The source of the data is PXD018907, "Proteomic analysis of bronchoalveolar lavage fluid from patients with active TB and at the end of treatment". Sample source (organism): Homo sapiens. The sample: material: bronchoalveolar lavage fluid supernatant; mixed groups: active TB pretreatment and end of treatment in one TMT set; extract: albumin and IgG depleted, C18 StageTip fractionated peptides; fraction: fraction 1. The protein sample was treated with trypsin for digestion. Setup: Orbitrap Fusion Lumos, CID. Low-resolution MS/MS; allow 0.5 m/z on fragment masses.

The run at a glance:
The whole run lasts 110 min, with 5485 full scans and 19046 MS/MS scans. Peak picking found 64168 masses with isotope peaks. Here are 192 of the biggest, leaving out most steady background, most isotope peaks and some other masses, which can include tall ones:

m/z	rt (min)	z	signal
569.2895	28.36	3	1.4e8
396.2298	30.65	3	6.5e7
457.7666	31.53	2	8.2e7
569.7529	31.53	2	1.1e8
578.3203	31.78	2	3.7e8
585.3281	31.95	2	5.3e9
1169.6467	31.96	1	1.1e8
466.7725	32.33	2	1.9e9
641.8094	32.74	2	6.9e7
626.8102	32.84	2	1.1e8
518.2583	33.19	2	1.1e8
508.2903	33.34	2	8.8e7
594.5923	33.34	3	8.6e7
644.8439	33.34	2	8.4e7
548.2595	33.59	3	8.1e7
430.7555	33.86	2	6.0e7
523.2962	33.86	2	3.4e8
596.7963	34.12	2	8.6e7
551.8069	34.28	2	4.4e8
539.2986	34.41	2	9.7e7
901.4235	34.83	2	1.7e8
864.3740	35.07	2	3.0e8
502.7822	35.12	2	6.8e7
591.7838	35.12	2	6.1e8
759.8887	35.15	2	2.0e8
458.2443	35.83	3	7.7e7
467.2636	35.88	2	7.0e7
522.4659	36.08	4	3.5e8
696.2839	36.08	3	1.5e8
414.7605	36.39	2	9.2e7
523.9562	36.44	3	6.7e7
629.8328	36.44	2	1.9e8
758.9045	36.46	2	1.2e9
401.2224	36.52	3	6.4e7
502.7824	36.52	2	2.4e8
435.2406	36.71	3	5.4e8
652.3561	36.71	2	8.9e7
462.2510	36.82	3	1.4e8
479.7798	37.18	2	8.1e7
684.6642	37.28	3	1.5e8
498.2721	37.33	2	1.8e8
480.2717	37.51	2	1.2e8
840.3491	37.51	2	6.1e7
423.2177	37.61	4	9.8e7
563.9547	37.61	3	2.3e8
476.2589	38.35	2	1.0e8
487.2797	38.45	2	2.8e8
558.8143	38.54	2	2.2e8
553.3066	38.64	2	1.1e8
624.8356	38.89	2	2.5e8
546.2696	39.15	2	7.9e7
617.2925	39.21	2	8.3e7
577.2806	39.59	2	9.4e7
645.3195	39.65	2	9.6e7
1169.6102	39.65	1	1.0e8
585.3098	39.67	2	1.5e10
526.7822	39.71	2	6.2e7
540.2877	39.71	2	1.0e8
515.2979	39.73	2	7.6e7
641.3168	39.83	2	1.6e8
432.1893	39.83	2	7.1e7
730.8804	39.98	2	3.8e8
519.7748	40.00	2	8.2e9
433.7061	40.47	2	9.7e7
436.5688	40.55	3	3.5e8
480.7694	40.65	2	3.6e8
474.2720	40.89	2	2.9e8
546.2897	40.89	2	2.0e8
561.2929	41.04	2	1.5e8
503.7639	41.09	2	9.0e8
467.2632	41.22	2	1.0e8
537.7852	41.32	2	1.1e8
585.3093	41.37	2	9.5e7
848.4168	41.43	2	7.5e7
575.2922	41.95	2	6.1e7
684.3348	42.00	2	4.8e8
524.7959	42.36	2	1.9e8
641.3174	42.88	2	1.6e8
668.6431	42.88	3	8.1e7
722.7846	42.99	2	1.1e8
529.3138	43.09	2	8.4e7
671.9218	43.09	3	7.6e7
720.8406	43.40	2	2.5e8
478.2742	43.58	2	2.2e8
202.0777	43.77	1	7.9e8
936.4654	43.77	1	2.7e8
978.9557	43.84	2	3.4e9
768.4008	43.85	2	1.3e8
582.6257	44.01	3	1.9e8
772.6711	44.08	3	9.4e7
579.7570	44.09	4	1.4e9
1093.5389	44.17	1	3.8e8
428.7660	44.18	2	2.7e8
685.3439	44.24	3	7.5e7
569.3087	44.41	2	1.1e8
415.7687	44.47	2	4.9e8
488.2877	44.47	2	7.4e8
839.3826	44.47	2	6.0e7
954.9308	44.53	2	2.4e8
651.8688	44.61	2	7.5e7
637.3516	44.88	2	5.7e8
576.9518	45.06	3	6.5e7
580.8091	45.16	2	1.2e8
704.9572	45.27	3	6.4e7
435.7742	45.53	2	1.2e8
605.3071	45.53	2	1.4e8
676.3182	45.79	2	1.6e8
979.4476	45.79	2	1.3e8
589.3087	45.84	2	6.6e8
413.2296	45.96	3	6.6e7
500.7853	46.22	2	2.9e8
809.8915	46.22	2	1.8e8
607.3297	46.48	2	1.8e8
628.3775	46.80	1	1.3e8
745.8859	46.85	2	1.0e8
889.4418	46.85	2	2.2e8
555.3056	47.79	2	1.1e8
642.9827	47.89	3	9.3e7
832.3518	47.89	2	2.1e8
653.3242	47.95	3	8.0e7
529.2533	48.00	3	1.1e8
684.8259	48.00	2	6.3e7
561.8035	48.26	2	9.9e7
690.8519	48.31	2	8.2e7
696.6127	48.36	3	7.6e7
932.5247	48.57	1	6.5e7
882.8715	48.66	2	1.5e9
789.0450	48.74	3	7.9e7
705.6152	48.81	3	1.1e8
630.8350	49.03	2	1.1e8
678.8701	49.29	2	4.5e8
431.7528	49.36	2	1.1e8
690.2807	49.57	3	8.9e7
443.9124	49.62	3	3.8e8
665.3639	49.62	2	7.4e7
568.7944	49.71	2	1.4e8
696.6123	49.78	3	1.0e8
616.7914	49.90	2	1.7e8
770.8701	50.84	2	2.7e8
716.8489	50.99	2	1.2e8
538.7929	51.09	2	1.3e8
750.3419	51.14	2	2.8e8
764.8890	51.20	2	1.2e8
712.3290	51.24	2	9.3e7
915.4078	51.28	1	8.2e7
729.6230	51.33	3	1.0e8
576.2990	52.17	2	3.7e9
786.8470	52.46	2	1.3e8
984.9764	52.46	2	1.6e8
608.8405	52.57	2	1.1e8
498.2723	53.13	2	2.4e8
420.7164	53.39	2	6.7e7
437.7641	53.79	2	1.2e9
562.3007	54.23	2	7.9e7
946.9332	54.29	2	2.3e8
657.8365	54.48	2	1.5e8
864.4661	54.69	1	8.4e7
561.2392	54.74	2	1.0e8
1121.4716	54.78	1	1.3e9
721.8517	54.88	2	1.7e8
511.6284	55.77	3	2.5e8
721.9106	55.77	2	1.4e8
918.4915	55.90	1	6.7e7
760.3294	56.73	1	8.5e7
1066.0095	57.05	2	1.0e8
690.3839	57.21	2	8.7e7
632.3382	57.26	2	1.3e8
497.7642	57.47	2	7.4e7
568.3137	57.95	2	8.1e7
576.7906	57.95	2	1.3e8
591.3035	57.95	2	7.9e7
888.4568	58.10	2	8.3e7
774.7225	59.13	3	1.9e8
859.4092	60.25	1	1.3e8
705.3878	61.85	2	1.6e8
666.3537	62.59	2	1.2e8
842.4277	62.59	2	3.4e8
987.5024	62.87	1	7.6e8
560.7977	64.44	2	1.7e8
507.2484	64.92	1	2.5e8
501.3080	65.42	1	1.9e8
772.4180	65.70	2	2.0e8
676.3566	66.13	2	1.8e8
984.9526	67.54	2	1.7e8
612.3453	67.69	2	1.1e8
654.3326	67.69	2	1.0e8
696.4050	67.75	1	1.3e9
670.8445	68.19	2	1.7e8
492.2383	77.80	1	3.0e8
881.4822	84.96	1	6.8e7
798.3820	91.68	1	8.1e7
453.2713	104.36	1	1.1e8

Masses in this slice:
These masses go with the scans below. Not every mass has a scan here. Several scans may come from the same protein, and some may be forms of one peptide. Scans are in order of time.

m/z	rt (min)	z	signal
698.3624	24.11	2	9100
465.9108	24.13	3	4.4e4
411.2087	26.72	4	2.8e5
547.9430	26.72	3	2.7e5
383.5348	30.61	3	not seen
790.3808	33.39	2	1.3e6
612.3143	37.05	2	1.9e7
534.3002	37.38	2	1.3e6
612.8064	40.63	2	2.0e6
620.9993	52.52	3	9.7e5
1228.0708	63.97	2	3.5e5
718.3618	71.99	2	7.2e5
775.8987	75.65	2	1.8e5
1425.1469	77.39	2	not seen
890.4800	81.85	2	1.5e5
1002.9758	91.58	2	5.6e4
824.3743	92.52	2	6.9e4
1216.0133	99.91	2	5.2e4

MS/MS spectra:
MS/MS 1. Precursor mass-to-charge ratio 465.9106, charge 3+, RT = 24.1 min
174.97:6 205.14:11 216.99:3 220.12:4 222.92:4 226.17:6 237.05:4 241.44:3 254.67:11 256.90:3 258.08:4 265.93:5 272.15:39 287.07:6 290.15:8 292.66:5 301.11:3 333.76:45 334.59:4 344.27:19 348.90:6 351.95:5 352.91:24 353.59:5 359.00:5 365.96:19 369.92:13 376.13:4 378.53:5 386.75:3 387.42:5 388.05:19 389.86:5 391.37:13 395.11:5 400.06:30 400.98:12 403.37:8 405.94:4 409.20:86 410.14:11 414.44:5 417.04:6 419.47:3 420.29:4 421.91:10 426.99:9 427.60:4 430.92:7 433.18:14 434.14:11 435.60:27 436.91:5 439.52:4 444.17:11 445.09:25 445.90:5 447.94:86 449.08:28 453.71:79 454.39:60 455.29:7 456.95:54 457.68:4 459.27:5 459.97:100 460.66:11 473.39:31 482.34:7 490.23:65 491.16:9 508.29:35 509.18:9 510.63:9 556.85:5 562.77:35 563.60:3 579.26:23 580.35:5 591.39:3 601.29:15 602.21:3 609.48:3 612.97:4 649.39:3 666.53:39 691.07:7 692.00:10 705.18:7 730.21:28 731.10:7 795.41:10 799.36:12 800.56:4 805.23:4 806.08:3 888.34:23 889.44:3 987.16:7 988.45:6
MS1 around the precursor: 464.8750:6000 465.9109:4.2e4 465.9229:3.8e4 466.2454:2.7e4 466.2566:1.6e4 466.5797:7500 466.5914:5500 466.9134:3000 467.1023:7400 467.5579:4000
Candidate peptides: {"[+229.1629]-NEQESAVHPR": 0.99}
Assigned peaks: y1+ at 174.97, y2+ at 272.15, y3+ at 409.20, y3++ at 205.14, y4+ at 508.29, y4++ at 254.67, y5+ at 579.26, y6+ at 666.53, y6++ at 333.76, y7+ at 795.41, b1+ at 344.27, b2+ at 473.39, b3+ at 601.29, b4+ at 730.21, b6+ at 888.34, b8++ at 562.77, y4-H2O+ at 490.23, b5-H2O+ at 799.36, b6++ or a2+ at 445.09, precursor-H2O+++ at 459.97, y3+ isotope at 410.14, y4-H2O+ isotope at 491.16, y4+ isotope at 509.18, y5+ isotope at 580.35, b3+ isotope at 602.21, b4+ isotope at 731.10, b6+ isotope at 889.44

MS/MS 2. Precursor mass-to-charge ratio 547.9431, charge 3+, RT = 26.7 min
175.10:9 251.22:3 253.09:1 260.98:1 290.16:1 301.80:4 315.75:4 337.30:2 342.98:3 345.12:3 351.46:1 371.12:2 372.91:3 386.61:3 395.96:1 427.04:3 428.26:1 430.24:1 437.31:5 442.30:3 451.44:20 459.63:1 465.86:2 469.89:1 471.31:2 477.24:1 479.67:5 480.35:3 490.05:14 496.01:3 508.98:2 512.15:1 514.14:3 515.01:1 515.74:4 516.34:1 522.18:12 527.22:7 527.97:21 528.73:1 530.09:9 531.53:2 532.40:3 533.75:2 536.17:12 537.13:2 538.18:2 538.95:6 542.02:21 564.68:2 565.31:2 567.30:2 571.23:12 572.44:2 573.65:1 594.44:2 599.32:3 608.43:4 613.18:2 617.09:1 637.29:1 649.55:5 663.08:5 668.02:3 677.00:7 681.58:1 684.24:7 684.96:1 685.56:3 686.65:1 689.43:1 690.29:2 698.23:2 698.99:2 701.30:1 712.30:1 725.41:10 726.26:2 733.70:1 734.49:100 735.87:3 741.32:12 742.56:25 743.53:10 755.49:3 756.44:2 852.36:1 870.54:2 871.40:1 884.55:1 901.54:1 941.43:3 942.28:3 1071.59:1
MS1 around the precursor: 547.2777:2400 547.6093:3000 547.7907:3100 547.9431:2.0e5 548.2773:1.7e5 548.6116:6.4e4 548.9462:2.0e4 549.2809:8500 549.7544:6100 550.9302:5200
Candidate peptides: {"[+229.1629]-DREAAEGLGSHDR": 0.99}
Assigned peaks: y1+ at 175.10, y4+ at 514.14, y5+ at 571.23, y7+ at 741.32, y9+ at 941.43, y12++ at 649.55, b1+ at 345.12, b2++ at 251.22, b3++ at 315.75, b6++ at 451.44, b7++ at 479.67, b8++ at 536.17, b9++ at 564.68, b10++ at 608.43, b11++ at 677.00, b12++ at 734.49, b12+++ at 490.05, b12-H2O++ at 725.41, precursor-H2O+++ at 542.02, y4+ isotope at 515.01

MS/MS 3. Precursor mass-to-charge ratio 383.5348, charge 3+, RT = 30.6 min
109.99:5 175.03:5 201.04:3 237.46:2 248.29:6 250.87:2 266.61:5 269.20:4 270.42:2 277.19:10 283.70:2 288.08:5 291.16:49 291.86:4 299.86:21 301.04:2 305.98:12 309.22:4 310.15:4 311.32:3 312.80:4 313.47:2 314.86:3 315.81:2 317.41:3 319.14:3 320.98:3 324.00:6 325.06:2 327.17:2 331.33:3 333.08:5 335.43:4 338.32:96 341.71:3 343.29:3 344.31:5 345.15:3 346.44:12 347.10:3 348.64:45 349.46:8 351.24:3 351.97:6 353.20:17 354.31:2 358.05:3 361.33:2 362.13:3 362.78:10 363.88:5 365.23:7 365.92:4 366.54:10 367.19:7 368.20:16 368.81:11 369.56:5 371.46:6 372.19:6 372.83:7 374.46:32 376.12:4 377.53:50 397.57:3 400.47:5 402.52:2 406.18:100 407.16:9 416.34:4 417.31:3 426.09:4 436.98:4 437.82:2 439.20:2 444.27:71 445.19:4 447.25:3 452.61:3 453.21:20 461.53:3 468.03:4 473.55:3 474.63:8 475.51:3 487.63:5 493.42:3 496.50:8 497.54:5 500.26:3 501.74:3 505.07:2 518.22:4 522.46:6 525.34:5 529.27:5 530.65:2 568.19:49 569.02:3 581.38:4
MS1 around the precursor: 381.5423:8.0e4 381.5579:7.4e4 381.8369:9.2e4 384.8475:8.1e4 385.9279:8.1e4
Candidate peptides: {"[+229.1629]-TIHN[+0.9840]DYR": 0.98}
Assigned peaks: y2+ at 338.32, y3+ at 453.21, y4+ at 568.19, y5++ at 353.20, b2+ at 444.27, b3+ at 581.38, b3++ at 291.16, b4++ at 348.64, b5++ at 406.18, precursor-H2O+++ at 377.53, b2+ isotope at 445.19, y4+ isotope at 569.02

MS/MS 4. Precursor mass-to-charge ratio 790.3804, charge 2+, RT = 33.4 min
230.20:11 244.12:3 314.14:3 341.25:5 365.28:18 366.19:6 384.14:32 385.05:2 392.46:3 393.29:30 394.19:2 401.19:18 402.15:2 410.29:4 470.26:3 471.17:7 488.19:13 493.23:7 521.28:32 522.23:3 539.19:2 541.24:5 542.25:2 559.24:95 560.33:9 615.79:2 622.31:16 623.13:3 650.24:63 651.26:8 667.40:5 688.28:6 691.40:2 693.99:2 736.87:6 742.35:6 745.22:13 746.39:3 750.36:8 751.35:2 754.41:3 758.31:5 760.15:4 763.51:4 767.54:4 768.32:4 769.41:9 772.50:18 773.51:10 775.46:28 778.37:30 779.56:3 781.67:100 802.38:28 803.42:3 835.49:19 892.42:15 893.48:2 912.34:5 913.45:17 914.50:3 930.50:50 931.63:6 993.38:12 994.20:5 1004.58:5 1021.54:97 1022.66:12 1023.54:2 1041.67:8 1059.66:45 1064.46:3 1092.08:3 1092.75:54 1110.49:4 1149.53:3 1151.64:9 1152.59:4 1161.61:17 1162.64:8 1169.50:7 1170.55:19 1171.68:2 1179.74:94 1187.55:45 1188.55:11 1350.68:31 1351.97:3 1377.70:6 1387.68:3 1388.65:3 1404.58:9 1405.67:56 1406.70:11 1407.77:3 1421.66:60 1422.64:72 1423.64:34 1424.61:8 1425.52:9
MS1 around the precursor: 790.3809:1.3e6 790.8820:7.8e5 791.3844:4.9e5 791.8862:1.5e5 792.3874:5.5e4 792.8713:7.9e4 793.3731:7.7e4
Candidate peptides: {"[+229.1629]-YQEQGGEASPQ[+0.9840]R": 0.98}
Assigned peaks: y3+ at 401.19, y4+ at 488.19, y5+ at 559.24, y6+ at 688.28, y7+ at 745.22, y8+ at 802.38, y9+ at 930.50, y10+ at 1059.66, y11+ at 1187.55, b1+ at 393.29, b2+ at 521.28, b3+ at 650.24, b4+ at 778.37, b5+ at 835.49, b6+ at 892.42, b7+ at 1021.54, b11+ at 1405.67, y4-H2O+ at 470.26, y4-NH3+ at 471.17, y5-H2O+ at 541.24, y9-H2O+ at 912.34, y9-NH3+ at 913.45, y11-H2O+ at 1169.50, y11-NH3+ at 1170.55, b9-H2O+ at 1161.61, b11-H2O+ at 1387.68, a1+ at 365.28, a2+ at 493.23, a3+ at 622.31, a4+ at 750.36, a11+ at 1377.70, precursor-H2O++ at 781.67, b1+ isotope at 394.19, y3+ isotope at 402.15, b2+ isotope at 522.23, y5+ isotope at 560.33, b3+ isotope at 651.26, y7+ isotope at 746.39, b4+ isotope at 779.56, y8+ isotope at 803.42, b6+ isotope at 893.48, y9-NH3+ isotope at 914.50, y9+ isotope at 931.63, b7+ isotope at 1022.66, y11-NH3+ isotope at 1171.68, y11+ isotope at 1188.55, b11+ isotope at 1406.70

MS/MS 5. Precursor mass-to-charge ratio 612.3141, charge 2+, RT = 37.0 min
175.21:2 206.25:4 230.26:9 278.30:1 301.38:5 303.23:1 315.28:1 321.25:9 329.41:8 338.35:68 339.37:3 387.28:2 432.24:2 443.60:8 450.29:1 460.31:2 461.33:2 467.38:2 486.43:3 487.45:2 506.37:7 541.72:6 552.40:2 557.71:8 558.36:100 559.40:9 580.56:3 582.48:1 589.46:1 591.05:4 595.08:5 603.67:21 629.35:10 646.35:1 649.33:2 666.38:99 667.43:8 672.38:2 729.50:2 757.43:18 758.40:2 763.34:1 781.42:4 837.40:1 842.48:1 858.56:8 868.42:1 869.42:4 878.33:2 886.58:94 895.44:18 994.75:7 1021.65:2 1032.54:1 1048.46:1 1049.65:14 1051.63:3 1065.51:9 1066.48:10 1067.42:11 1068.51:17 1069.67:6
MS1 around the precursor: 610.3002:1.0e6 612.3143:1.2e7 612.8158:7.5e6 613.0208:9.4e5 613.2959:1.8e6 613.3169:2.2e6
Candidate peptides: {"[+229.1629]-VNDAQEYR": 0.99}
Assigned peaks: y2+ at 338.35, y5+ at 666.38, y6+ at 781.42, y7+ at 895.44, b1+ at 329.41, b2+ at 443.60, b3+ at 558.36, b4+ at 629.35, b5+ at 757.43, b6+ at 886.58, b7+ at 1049.65, y2-NH3+ at 321.25, y7-NH3+ at 878.33, b6-NH3+ at 869.42, a1+ at 301.38, a5+ at 729.50, a6+ at 858.56, precursor-H2O++ at 603.67, b3+ isotope at 559.40, y5+ isotope at 667.43, b5+ isotope at 758.40

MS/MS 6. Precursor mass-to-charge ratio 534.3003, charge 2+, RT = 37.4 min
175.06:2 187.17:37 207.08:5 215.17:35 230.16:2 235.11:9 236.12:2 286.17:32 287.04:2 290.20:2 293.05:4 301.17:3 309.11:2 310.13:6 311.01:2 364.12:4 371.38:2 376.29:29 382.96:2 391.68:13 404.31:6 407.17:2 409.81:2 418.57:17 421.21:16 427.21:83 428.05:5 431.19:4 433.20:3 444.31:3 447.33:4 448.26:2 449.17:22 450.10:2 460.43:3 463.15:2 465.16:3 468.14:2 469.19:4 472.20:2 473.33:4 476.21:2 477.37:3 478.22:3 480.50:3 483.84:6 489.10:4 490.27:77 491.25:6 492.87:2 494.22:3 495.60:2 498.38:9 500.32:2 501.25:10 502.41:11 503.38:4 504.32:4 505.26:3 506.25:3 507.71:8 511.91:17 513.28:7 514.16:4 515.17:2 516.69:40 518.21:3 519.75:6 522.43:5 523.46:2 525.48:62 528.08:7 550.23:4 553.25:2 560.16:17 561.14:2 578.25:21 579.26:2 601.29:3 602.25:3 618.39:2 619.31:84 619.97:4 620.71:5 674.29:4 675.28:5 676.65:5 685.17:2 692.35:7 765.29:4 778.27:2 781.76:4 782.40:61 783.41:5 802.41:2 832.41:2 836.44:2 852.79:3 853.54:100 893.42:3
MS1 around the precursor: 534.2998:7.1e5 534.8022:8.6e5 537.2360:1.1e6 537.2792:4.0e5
Candidate peptides: {"TIAYENK[+229.1629]": 0.99}
Assigned peaks: y1+ at 376.29, y2+ at 490.27, y3+ at 619.31, y4+ at 782.40, y4++ at 391.68, y5+ at 853.54, y5++ at 427.21, b2+ at 215.17, b3+ at 286.17, b4+ at 449.17, b5+ at 578.25, b6+ at 692.35, y3-H2O+ at 601.29, y5-NH3+ at 836.44, b4-H2O+ at 431.19, b5-H2O+ at 560.16, b6-H2O+ at 674.29, b6-NH3+ at 675.28, a2+ at 187.17, a4+ at 421.21, precursor-H2O++ at 525.48, b4+ isotope at 450.10, y2+ isotope at 491.25, b5-H2O+ isotope at 561.14, b5+ isotope at 579.26, y4+ isotope at 783.41

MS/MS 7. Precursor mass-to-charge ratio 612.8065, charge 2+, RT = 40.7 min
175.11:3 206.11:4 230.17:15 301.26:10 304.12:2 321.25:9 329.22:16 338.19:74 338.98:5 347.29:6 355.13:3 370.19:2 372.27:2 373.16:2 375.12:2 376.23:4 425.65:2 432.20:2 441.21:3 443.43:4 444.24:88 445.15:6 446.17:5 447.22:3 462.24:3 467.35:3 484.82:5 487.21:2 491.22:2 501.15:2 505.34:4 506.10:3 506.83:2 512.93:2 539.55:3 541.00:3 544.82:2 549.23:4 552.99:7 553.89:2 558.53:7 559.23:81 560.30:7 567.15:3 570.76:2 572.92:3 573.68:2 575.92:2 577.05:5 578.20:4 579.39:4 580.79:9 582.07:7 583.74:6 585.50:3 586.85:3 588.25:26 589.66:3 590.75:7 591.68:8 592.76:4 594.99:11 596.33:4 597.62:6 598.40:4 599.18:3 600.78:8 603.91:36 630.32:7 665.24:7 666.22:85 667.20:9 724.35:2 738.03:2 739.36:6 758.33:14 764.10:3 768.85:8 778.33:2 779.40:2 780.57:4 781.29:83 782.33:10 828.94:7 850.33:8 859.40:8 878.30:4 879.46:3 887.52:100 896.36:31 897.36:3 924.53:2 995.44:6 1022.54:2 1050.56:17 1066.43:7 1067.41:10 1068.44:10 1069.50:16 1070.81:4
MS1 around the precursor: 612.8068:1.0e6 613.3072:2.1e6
Relative to scan 5, this peptide measures about 0.98 Da heavier. Shared peaks include scan 5's b1+, y2+, y5+ and y6+.
Candidate peptides: {"[+229.1629]-VN[+0.9840]DAQEYR": 0.98}
Assigned peaks: y1+ at 175.11, y2+ at 338.19, y3+ at 467.35, y5+ at 666.22, y6+ at 781.29, y7+ at 896.36, b1+ at 329.22, b2+ at 444.24, b3+ at 559.23, b4+ at 630.32, b5+ at 758.33, b6+ at 887.52, b7+ at 1050.56, y7-H2O+ at 878.30, a1+ at 301.26, precursor-H2O++ at 603.91, b2+ isotope at 445.15, b3+ isotope at 560.30, y5+ isotope at 667.20, y6+ isotope at 782.33, y7+ isotope at 897.36

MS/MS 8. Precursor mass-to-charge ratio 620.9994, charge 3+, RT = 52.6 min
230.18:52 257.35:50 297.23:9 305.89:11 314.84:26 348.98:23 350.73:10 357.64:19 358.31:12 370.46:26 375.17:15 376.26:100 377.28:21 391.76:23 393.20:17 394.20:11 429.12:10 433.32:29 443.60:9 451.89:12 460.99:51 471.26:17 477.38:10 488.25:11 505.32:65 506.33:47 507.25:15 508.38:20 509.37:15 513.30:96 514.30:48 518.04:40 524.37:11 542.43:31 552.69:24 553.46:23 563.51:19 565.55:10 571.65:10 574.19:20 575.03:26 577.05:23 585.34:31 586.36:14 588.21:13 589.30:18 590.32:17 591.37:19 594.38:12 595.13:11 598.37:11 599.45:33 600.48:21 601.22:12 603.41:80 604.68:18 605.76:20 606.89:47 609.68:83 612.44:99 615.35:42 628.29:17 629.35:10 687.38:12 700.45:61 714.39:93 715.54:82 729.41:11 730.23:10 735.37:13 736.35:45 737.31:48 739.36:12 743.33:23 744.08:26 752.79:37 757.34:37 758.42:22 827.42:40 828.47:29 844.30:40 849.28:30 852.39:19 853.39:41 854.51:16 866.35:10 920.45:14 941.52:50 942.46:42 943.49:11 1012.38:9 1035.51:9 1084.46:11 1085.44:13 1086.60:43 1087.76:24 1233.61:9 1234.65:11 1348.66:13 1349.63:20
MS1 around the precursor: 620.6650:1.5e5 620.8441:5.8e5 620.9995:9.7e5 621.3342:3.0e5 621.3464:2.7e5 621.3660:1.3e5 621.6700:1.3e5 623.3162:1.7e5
Candidate peptides: {"[+229.1629]-QLNEINYEDHK[+229.1629]": 0.99}
Assigned peaks: y1+ at 376.26, y2+ at 513.30, y2++ at 257.35, y3+ at 628.29, y3++ at 314.84, y4+ at 757.34, y5+ at 920.45, y5++ at 460.99, y6++ at 518.04, y10++ at 752.79, b3+ at 585.34, b4+ at 714.39, b5+ at 827.42, b6+ at 941.52, b7++ at 552.69, b8+ at 1233.61, b9+ at 1348.66, y4-H2O+ at 739.36, b1+ or y1-H2O+ at 358.31, b2+ or b6++ at 471.26, b10++ or y10-H2O++ at 743.33, precursor-H2O+++ at 615.35, y1+ isotope at 377.28, b3+ isotope at 586.36, y4+ isotope at 758.42

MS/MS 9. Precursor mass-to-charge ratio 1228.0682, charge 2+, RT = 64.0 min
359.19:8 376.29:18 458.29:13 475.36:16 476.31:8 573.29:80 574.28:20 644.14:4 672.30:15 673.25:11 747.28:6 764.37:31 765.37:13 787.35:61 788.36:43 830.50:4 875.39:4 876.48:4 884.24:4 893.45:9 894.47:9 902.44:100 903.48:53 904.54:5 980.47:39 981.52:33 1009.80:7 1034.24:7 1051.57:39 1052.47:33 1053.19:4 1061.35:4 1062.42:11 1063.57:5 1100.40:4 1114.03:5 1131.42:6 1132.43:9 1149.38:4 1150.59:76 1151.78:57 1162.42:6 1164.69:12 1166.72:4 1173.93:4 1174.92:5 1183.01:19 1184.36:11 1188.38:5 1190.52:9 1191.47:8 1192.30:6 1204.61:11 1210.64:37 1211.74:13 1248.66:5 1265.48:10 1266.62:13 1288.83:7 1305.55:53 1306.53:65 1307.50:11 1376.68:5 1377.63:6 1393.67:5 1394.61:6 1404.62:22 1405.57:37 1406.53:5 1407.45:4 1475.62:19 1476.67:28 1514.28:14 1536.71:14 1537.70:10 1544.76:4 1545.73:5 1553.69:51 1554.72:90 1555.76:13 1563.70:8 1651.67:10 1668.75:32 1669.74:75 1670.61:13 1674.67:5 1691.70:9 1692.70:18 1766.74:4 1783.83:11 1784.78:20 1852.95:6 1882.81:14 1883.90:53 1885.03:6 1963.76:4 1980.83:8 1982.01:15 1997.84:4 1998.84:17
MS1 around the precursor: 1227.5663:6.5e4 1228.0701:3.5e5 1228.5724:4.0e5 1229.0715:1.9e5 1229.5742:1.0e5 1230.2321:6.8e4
Candidate peptides: {"[+229.1629]-EVDVDDC[+57.0215]QDVASEC[+57.0215]EVK[+229.1629]": 0.99}
Assigned peaks: y1+ at 376.29, y2+ at 475.36, y4+ at 764.37, y5+ at 893.45, y6+ at 980.47, y7+ at 1051.57, y8+ at 1150.59, y9+ at 1265.48, y10+ at 1393.67, y11+ at 1553.69, y12+ at 1668.75, y13+ at 1783.83, y14+ at 1882.81, y15+ at 1997.84, b2+ at 458.29, b3+ at 573.29, b4+ at 672.30, b5+ at 787.35, b6+ at 902.44, b7+ at 1062.42, b8+ at 1190.52, b9+ at 1305.55, b10+ at 1404.62, b11+ at 1475.62, b13+ at 1691.70, b15+ at 1980.83, y5-H2O+ at 875.39, y5-NH3+ at 876.48, y9-NH3+ at 1248.66, y11-NH3+ at 1536.71, y12-NH3+ at 1651.67, y13-NH3+ at 1766.74, b12-H2O+ at 1544.76, b12-NH3+ at 1545.73, b13-NH3+ at 1674.67, b15-NH3+ at 1963.76, a8+ at 1162.42, b3+ isotope at 574.28, y4+ isotope at 765.37, b6+ isotope at 903.48, b7+ isotope at 1063.57, y8+ isotope at 1151.78, b8+ isotope at 1191.47, y11-NH3+ isotope at 1537.70

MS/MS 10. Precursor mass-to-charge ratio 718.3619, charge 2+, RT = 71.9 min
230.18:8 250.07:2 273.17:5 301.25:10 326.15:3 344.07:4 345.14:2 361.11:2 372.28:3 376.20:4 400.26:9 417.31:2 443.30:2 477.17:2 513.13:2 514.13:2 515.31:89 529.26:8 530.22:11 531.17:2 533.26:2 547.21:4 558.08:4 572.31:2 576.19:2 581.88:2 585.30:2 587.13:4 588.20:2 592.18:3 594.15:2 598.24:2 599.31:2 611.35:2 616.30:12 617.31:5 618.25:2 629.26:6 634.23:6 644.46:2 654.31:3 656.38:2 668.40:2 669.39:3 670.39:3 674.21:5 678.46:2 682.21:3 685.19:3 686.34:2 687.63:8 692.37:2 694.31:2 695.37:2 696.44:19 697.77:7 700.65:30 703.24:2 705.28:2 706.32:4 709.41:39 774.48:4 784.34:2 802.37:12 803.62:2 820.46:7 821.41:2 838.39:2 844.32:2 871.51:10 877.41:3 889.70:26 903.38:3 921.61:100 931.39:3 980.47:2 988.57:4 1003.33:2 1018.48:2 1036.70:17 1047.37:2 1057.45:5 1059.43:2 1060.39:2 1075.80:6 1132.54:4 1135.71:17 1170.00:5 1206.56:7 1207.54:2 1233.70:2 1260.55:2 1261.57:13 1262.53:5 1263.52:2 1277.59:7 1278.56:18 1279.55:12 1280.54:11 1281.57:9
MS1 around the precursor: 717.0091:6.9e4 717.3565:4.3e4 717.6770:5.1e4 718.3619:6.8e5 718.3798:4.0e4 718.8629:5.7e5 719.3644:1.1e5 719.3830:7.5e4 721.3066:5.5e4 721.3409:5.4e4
Candidate peptides: {"[+229.1629]-AVDTWSWGER": 0.99}
Assigned peaks: y4+ at 547.21, y5+ at 634.23, y6+ at 820.46, y7+ at 921.61, y8+ at 1036.70, y9+ at 1135.71, b1+ at 301.25, b2+ at 400.26, b3+ at 515.31, b4+ at 616.30, b6+ at 889.70, b8+ at 1132.54, b9+ at 1261.57, y4-H2O+ at 529.26, y4-NH3+ at 530.22, y7-H2O+ at 903.38, b6-H2O+ at 871.51, b7-H2O+ at 1057.45, a1+ at 273.17, a2+ at 372.28, a5+ at 774.48, a9+ at 1233.70, b5+ or y6-H2O+ at 802.37, precursor-H2O++ at 709.41, y4-NH3+ isotope at 531.17, y6+ isotope at 821.41, b9+ isotope at 1262.53

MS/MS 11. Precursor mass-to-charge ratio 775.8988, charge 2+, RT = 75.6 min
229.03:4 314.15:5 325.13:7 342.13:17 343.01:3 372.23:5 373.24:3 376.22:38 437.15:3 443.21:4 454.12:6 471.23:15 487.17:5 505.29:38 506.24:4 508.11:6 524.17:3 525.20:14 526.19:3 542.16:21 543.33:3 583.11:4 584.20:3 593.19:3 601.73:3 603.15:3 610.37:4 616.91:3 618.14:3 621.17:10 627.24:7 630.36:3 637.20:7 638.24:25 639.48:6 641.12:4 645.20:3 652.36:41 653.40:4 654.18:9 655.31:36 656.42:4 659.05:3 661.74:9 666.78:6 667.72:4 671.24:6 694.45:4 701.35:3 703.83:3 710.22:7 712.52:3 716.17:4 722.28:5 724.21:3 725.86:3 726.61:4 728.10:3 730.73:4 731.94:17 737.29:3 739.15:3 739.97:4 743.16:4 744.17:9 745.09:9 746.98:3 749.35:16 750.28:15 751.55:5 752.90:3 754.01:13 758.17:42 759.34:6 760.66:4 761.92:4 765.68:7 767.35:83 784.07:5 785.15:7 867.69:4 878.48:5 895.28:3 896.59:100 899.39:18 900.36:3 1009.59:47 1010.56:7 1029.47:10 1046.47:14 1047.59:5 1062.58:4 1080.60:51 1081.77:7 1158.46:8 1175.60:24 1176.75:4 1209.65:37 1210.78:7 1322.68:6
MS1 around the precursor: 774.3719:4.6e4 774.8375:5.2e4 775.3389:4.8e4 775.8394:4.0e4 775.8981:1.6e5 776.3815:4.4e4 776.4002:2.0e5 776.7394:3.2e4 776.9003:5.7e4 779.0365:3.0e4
Candidate peptides: {"NNLEALEDFEK[+229.1629]": 0.99}
Assigned peaks: y1+ at 376.22, y2+ at 505.29, y3+ at 652.36, y5+ at 896.59, y6+ at 1009.59, y7+ at 1080.60, y8+ at 1209.65, y9+ at 1322.68, y9++ at 661.74, b2+ at 229.03, b3+ at 342.13, b4+ at 471.23, b5+ at 542.16, b6+ at 655.31, b8+ at 899.39, b9+ at 1046.47, b10+ at 1175.60, y4-H2O+ at 749.35, y5-H2O+ at 878.48, y7-H2O+ at 1062.58, b3-NH3+ at 325.13, b4-NH3+ at 454.12, b5-H2O+ at 524.17, b5-NH3+ at 525.20, b6-NH3+ at 638.24, b9-NH3+ at 1029.47, b10-NH3+ at 1158.46, a3+ at 314.15, a4+ at 443.21, y2+ isotope at 506.24, b5-NH3+ isotope at 526.19, b5+ isotope at 543.33, y3+ isotope at 653.40, b6+ isotope at 656.42, b8+ isotope at 900.36, y6+ isotope at 1010.56, b9+ isotope at 1047.59, y7+ isotope at 1081.77, b10+ isotope at 1176.75, y8+ isotope at 1210.78

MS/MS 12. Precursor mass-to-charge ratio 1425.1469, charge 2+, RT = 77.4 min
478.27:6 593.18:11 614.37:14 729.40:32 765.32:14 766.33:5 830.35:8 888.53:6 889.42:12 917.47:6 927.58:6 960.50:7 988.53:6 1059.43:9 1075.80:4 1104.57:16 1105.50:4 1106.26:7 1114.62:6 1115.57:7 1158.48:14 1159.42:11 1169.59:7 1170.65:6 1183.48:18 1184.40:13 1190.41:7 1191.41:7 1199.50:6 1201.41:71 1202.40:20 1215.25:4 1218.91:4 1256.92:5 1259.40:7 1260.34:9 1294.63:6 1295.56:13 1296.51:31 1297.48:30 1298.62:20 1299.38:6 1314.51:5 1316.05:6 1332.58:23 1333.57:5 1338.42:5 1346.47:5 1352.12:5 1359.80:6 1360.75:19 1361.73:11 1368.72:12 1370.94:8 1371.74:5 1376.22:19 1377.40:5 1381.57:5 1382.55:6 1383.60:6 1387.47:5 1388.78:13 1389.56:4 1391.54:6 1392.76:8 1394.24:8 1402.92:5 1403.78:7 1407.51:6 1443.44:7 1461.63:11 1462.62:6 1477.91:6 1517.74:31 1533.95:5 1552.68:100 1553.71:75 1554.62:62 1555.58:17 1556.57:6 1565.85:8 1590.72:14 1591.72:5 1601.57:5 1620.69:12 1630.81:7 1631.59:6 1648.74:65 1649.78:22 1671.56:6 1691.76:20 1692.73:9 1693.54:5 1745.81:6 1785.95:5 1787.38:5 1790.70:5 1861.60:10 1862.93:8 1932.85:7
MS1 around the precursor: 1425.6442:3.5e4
Candidate peptides: {"[+229.1629]-PTADDTSAAVTEEMPPLEGDDDTSR": 0.99}
Assigned peaks: y4+ at 478.27, y5+ at 593.18, y7+ at 765.32, y10+ at 1104.57, y11+ at 1201.41, y12+ at 1332.58, y13+ at 1461.63, y14+ at 1590.72, y15+ at 1691.76, y18+ at 1932.85, b4+ at 614.37, b5+ at 729.40, b6+ at 830.35, b7+ at 917.47, b8+ at 988.53, b9+ at 1059.43, b10+ at 1158.48, b12+ at 1388.78, b13+ at 1517.74, b14+ at 1648.74, b15+ at 1745.81, y11-H2O+ at 1183.48, y12-H2O+ at 1314.51, b14-H2O+ at 1630.81, a7+ at 889.42, a8+ at 960.50, a12+ at 1360.75, y7+ isotope at 766.33, y10+ isotope at 1105.50, b10+ isotope at 1159.42, y11-H2O+ isotope at 1184.40, y11+ isotope at 1202.40, y12+ isotope at 1333.57, y13+ isotope at 1462.62, y14+ isotope at 1591.72, b14+ isotope at 1649.78, y15+ isotope at 1692.73

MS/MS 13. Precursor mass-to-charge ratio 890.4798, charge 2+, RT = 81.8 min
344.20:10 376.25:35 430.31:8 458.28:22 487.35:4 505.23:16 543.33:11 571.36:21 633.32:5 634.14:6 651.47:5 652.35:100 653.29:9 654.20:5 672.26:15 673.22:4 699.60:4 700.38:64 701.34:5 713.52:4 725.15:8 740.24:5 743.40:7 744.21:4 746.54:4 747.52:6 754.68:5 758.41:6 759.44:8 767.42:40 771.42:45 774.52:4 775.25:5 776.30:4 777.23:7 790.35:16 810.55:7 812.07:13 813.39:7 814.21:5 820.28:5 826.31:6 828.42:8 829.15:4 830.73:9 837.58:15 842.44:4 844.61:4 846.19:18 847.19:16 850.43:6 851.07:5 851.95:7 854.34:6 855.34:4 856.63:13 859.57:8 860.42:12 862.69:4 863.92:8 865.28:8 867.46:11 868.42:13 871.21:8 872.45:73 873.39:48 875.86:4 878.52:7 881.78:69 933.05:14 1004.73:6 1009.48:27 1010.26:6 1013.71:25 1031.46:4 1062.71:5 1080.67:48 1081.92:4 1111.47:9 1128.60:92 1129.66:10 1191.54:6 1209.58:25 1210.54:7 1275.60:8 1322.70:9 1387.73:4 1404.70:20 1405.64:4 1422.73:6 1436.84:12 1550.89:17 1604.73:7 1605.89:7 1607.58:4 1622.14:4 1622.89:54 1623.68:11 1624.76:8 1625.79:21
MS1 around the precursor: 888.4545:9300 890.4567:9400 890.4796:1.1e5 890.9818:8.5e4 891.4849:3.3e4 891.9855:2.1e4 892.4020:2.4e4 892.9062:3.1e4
Compared with scan 11, this peptide measures about 229.16 Da heavier. The peaks in common include that scan's y1+, y3+, y6+, y7+, y8+ and y9+. Moved by the same mass: that scan's b2+ to 458.28, b3+ to 571.36, b4+ to 700.38, b5+ to 771.42, b8+ to 1128.60.
Candidate peptides: {"[+229.1629]-NNLEALEDFEK[+229.1629]": 0.99}
Assigned peaks: y1+ at 376.25, y3+ at 652.35, y4+ at 767.42, y6+ at 1009.48, y7+ at 1080.67, y8+ at 1209.58, y9+ at 1322.70, y10+ at 1436.84, b1+ at 344.20, b2+ at 458.28, b3+ at 571.36, b4+ at 700.38, b5+ at 771.42, b8+ at 1128.60, b9+ at 1275.60, b10+ at 1404.70, y2-H2O+ at 487.35, y5-H2O+ at 878.52, y8-H2O+ at 1191.54, b6-NH3+ at 867.46, b8-NH3+ at 1111.47, b10-NH3+ at 1387.73, a2+ at 430.31, a3+ at 543.33, a5+ at 743.40, y2+ or y6++ at 505.23, precursor-H2O++ at 881.78, y3+ isotope at 653.29, b4+ isotope at 701.34, b8+ isotope at 1129.66, y8+ isotope at 1210.54, b10+ isotope at 1405.64

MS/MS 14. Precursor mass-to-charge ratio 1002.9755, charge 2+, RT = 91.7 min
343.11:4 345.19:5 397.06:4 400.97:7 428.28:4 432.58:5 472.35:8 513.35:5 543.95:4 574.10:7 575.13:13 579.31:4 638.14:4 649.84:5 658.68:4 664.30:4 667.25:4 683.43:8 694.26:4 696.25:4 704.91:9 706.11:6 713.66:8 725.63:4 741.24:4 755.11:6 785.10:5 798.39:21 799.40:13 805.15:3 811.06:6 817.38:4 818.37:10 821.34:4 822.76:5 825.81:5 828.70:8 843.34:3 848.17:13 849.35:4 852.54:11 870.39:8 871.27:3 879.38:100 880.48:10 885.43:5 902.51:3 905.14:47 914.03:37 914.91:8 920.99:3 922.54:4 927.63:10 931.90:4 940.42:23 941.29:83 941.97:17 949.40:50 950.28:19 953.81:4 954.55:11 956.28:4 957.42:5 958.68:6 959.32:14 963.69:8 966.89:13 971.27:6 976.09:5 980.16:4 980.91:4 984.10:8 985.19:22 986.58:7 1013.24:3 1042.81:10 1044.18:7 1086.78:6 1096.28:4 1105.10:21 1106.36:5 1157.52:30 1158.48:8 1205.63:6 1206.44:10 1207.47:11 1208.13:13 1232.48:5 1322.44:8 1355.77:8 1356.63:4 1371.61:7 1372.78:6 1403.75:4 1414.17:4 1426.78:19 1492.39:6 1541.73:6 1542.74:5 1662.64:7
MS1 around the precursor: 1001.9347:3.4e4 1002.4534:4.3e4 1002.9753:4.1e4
Candidate peptides: {"[+229.1629]-LGLGIDEDDPTADDTSAA": 0.90}
Assigned peaks: y6+ at 579.31, y9+ at 848.17, y12+ at 1207.47, y13+ at 1322.44, y17+ at 1662.64, b1+ at 343.11, b3+ at 513.35, b5+ at 683.43, b6+ at 798.39, b7+ at 927.63, b8+ at 1042.81, b9+ at 1157.52, b11+ at 1355.77, b12+ at 1426.78, b13+ at 1541.73, b6+ isotope at 799.40, y9+ isotope at 849.35, b9+ isotope at 1158.48, b11+ isotope at 1356.63, b13+ isotope at 1542.74

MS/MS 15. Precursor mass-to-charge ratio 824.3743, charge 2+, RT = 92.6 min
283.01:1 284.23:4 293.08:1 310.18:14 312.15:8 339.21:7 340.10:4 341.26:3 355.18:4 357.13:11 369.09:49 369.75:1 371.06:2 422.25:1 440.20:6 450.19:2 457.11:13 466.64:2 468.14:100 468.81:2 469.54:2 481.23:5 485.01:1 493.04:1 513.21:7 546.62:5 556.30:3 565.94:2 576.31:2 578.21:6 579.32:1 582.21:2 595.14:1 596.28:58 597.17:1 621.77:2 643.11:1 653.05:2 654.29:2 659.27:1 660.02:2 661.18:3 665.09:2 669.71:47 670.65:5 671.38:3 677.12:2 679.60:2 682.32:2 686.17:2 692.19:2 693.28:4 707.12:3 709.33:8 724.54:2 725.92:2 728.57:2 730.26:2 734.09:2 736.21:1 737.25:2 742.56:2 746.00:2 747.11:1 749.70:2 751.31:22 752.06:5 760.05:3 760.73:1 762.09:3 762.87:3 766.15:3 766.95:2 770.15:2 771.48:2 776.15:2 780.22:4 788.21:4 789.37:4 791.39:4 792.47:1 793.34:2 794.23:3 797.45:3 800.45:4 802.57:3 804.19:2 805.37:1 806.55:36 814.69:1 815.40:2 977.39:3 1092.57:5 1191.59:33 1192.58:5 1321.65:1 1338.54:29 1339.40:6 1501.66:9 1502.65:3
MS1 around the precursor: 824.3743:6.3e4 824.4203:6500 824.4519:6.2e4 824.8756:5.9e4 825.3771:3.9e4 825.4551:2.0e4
Candidate peptides: {"[+229.1629]-DM[+15.9949]ENLEDVFYQ": 0.90}
Assigned peaks: y2+ at 310.18, y3+ at 457.11, y4+ at 556.30, y5+ at 671.38, y6+ at 800.45, b6+ at 977.39, b7+ at 1092.57, b8+ at 1191.59, b9+ at 1338.54, b10+ at 1501.66, y3-NH3+ at 440.20, y5-NH3+ at 654.29, b8+ isotope at 1192.58, b9+ isotope at 1339.40, b10+ isotope at 1502.65

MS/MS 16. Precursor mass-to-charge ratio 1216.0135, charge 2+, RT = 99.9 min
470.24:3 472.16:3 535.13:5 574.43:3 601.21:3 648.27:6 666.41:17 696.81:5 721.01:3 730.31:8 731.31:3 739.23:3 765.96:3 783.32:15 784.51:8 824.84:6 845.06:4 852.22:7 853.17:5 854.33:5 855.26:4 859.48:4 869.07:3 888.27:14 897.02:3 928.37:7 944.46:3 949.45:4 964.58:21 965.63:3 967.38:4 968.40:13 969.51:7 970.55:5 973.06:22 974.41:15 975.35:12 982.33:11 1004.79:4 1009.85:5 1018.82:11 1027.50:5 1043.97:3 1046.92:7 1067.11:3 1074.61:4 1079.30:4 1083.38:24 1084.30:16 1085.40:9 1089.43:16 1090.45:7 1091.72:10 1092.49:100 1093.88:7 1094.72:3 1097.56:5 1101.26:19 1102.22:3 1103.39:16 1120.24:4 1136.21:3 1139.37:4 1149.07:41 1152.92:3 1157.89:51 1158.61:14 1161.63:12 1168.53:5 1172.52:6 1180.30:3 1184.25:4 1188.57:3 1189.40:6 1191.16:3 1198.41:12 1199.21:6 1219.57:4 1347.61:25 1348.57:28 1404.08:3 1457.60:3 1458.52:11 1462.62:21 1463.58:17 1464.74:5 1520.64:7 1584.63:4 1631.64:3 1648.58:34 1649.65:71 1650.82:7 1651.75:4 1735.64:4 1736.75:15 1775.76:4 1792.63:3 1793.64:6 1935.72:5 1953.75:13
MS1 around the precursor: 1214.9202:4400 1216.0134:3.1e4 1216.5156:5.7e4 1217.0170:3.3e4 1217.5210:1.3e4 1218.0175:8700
Candidate peptides: {"[+229.1629]-LEEEDEDEEDGESGC[+57.0215]TFLV": 0.90}
Assigned peaks: y7+ at 783.32, y13+ at 1457.60, b2+ at 472.16, b3+ at 601.21, b4+ at 730.31, b6+ at 974.41, b7+ at 1089.43, b9+ at 1347.61, b10+ at 1462.62, b12+ at 1648.58, b13+ at 1735.64, b14+ at 1792.63, b4+ isotope at 731.31, y7+ isotope at 784.51, b6+ isotope at 975.35, b7+ isotope at 1090.45, b10+ isotope at 1463.58

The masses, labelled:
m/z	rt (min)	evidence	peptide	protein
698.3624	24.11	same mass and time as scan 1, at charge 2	[+229.1629]-NEQESAVHPR	DBNL
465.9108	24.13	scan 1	[+229.1629]-NEQESAVHPR	DBNL
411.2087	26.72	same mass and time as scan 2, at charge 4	[+229.1629]-DREAAEGLGSHDR	CAPN2
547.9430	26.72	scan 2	[+229.1629]-DREAAEGLGSHDR	CAPN2
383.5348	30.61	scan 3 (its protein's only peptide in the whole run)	[+229.1629]-TIHN[+0.9840]DYR	CA6 (rests on one peptide)
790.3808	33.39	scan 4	[+229.1629]-YQEQGGEASPQ[+0.9840]R	DBNL
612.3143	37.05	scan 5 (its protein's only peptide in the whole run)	[+229.1629]-VNDAQEYR	FETUB (rests on one peptide)
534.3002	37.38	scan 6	TIAYENK[+229.1629]	LGALS3BP
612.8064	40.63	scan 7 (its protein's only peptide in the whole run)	[+229.1629]-VN[+0.9840]DAQEYR	FETUB (rests on one peptide)
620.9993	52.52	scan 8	[+229.1629]-QLNEINYEDHK[+229.1629]	CFB
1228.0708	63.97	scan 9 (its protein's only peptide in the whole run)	[+229.1629]-EVDVDDC[+57.0215]QDVASEC[+57.0215]EVK[+229.1629]	TXN (rests on one peptide)
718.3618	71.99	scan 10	[+229.1629]-AVDTWSWGER	LGALS3BP
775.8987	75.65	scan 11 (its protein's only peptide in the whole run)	NNLEALEDFEK[+229.1629]	LCN1 (or a close relative) (rests on one peptide)
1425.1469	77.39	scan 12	[+229.1629]-PTADDTSAAVTEEMPPLEGDDDTSR	HSP90AA1 (or a close relative)
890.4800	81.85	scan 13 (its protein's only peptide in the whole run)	[+229.1629]-NNLEALEDFEK[+229.1629]	LCN1 (or a close relative) (rests on one peptide)
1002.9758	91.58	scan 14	[+229.1629]-LGLGIDEDDPTADDTSAA	HSP90AA1
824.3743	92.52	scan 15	[+229.1629]-DM[+15.9949]ENLEDVFYQ	CFB
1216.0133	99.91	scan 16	[+229.1629]-LEEEDEDEEDGESGC[+57.0215]TFLV	CAPN2

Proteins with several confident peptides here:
- Scans 1 and 4: 2 peptides of Drebrin-like protein (DBNL, Q9UJU6). These scans cover residues 224-235 and 249-258 of its 430 residues.
- Scans 2 and 16: 2 peptides of Calpain-2 catalytic subunit (CAPN2, P17655). These scans cover residues 11-23 and 391-409 of its 700 residues.
- Scans 6 and 10: 2 peptides of Galectin-3-binding protein (LGALS3BP, Q08380). These scans cover residues 324-333 and 515-521 of its 585 residues.
- Scans 8 and 15: 2 peptides of Complement factor B (CFB, P00751). These scans cover residues 338-348 and 457-467 of its 764 residues.
- Scans 12 and 14: 2 peptides of Heat shock protein HSP 90-alpha (HSP90AA1, P07900). These scans cover residues 694-727 of its 732 residues. 1 of the peptides could also come from a close relative.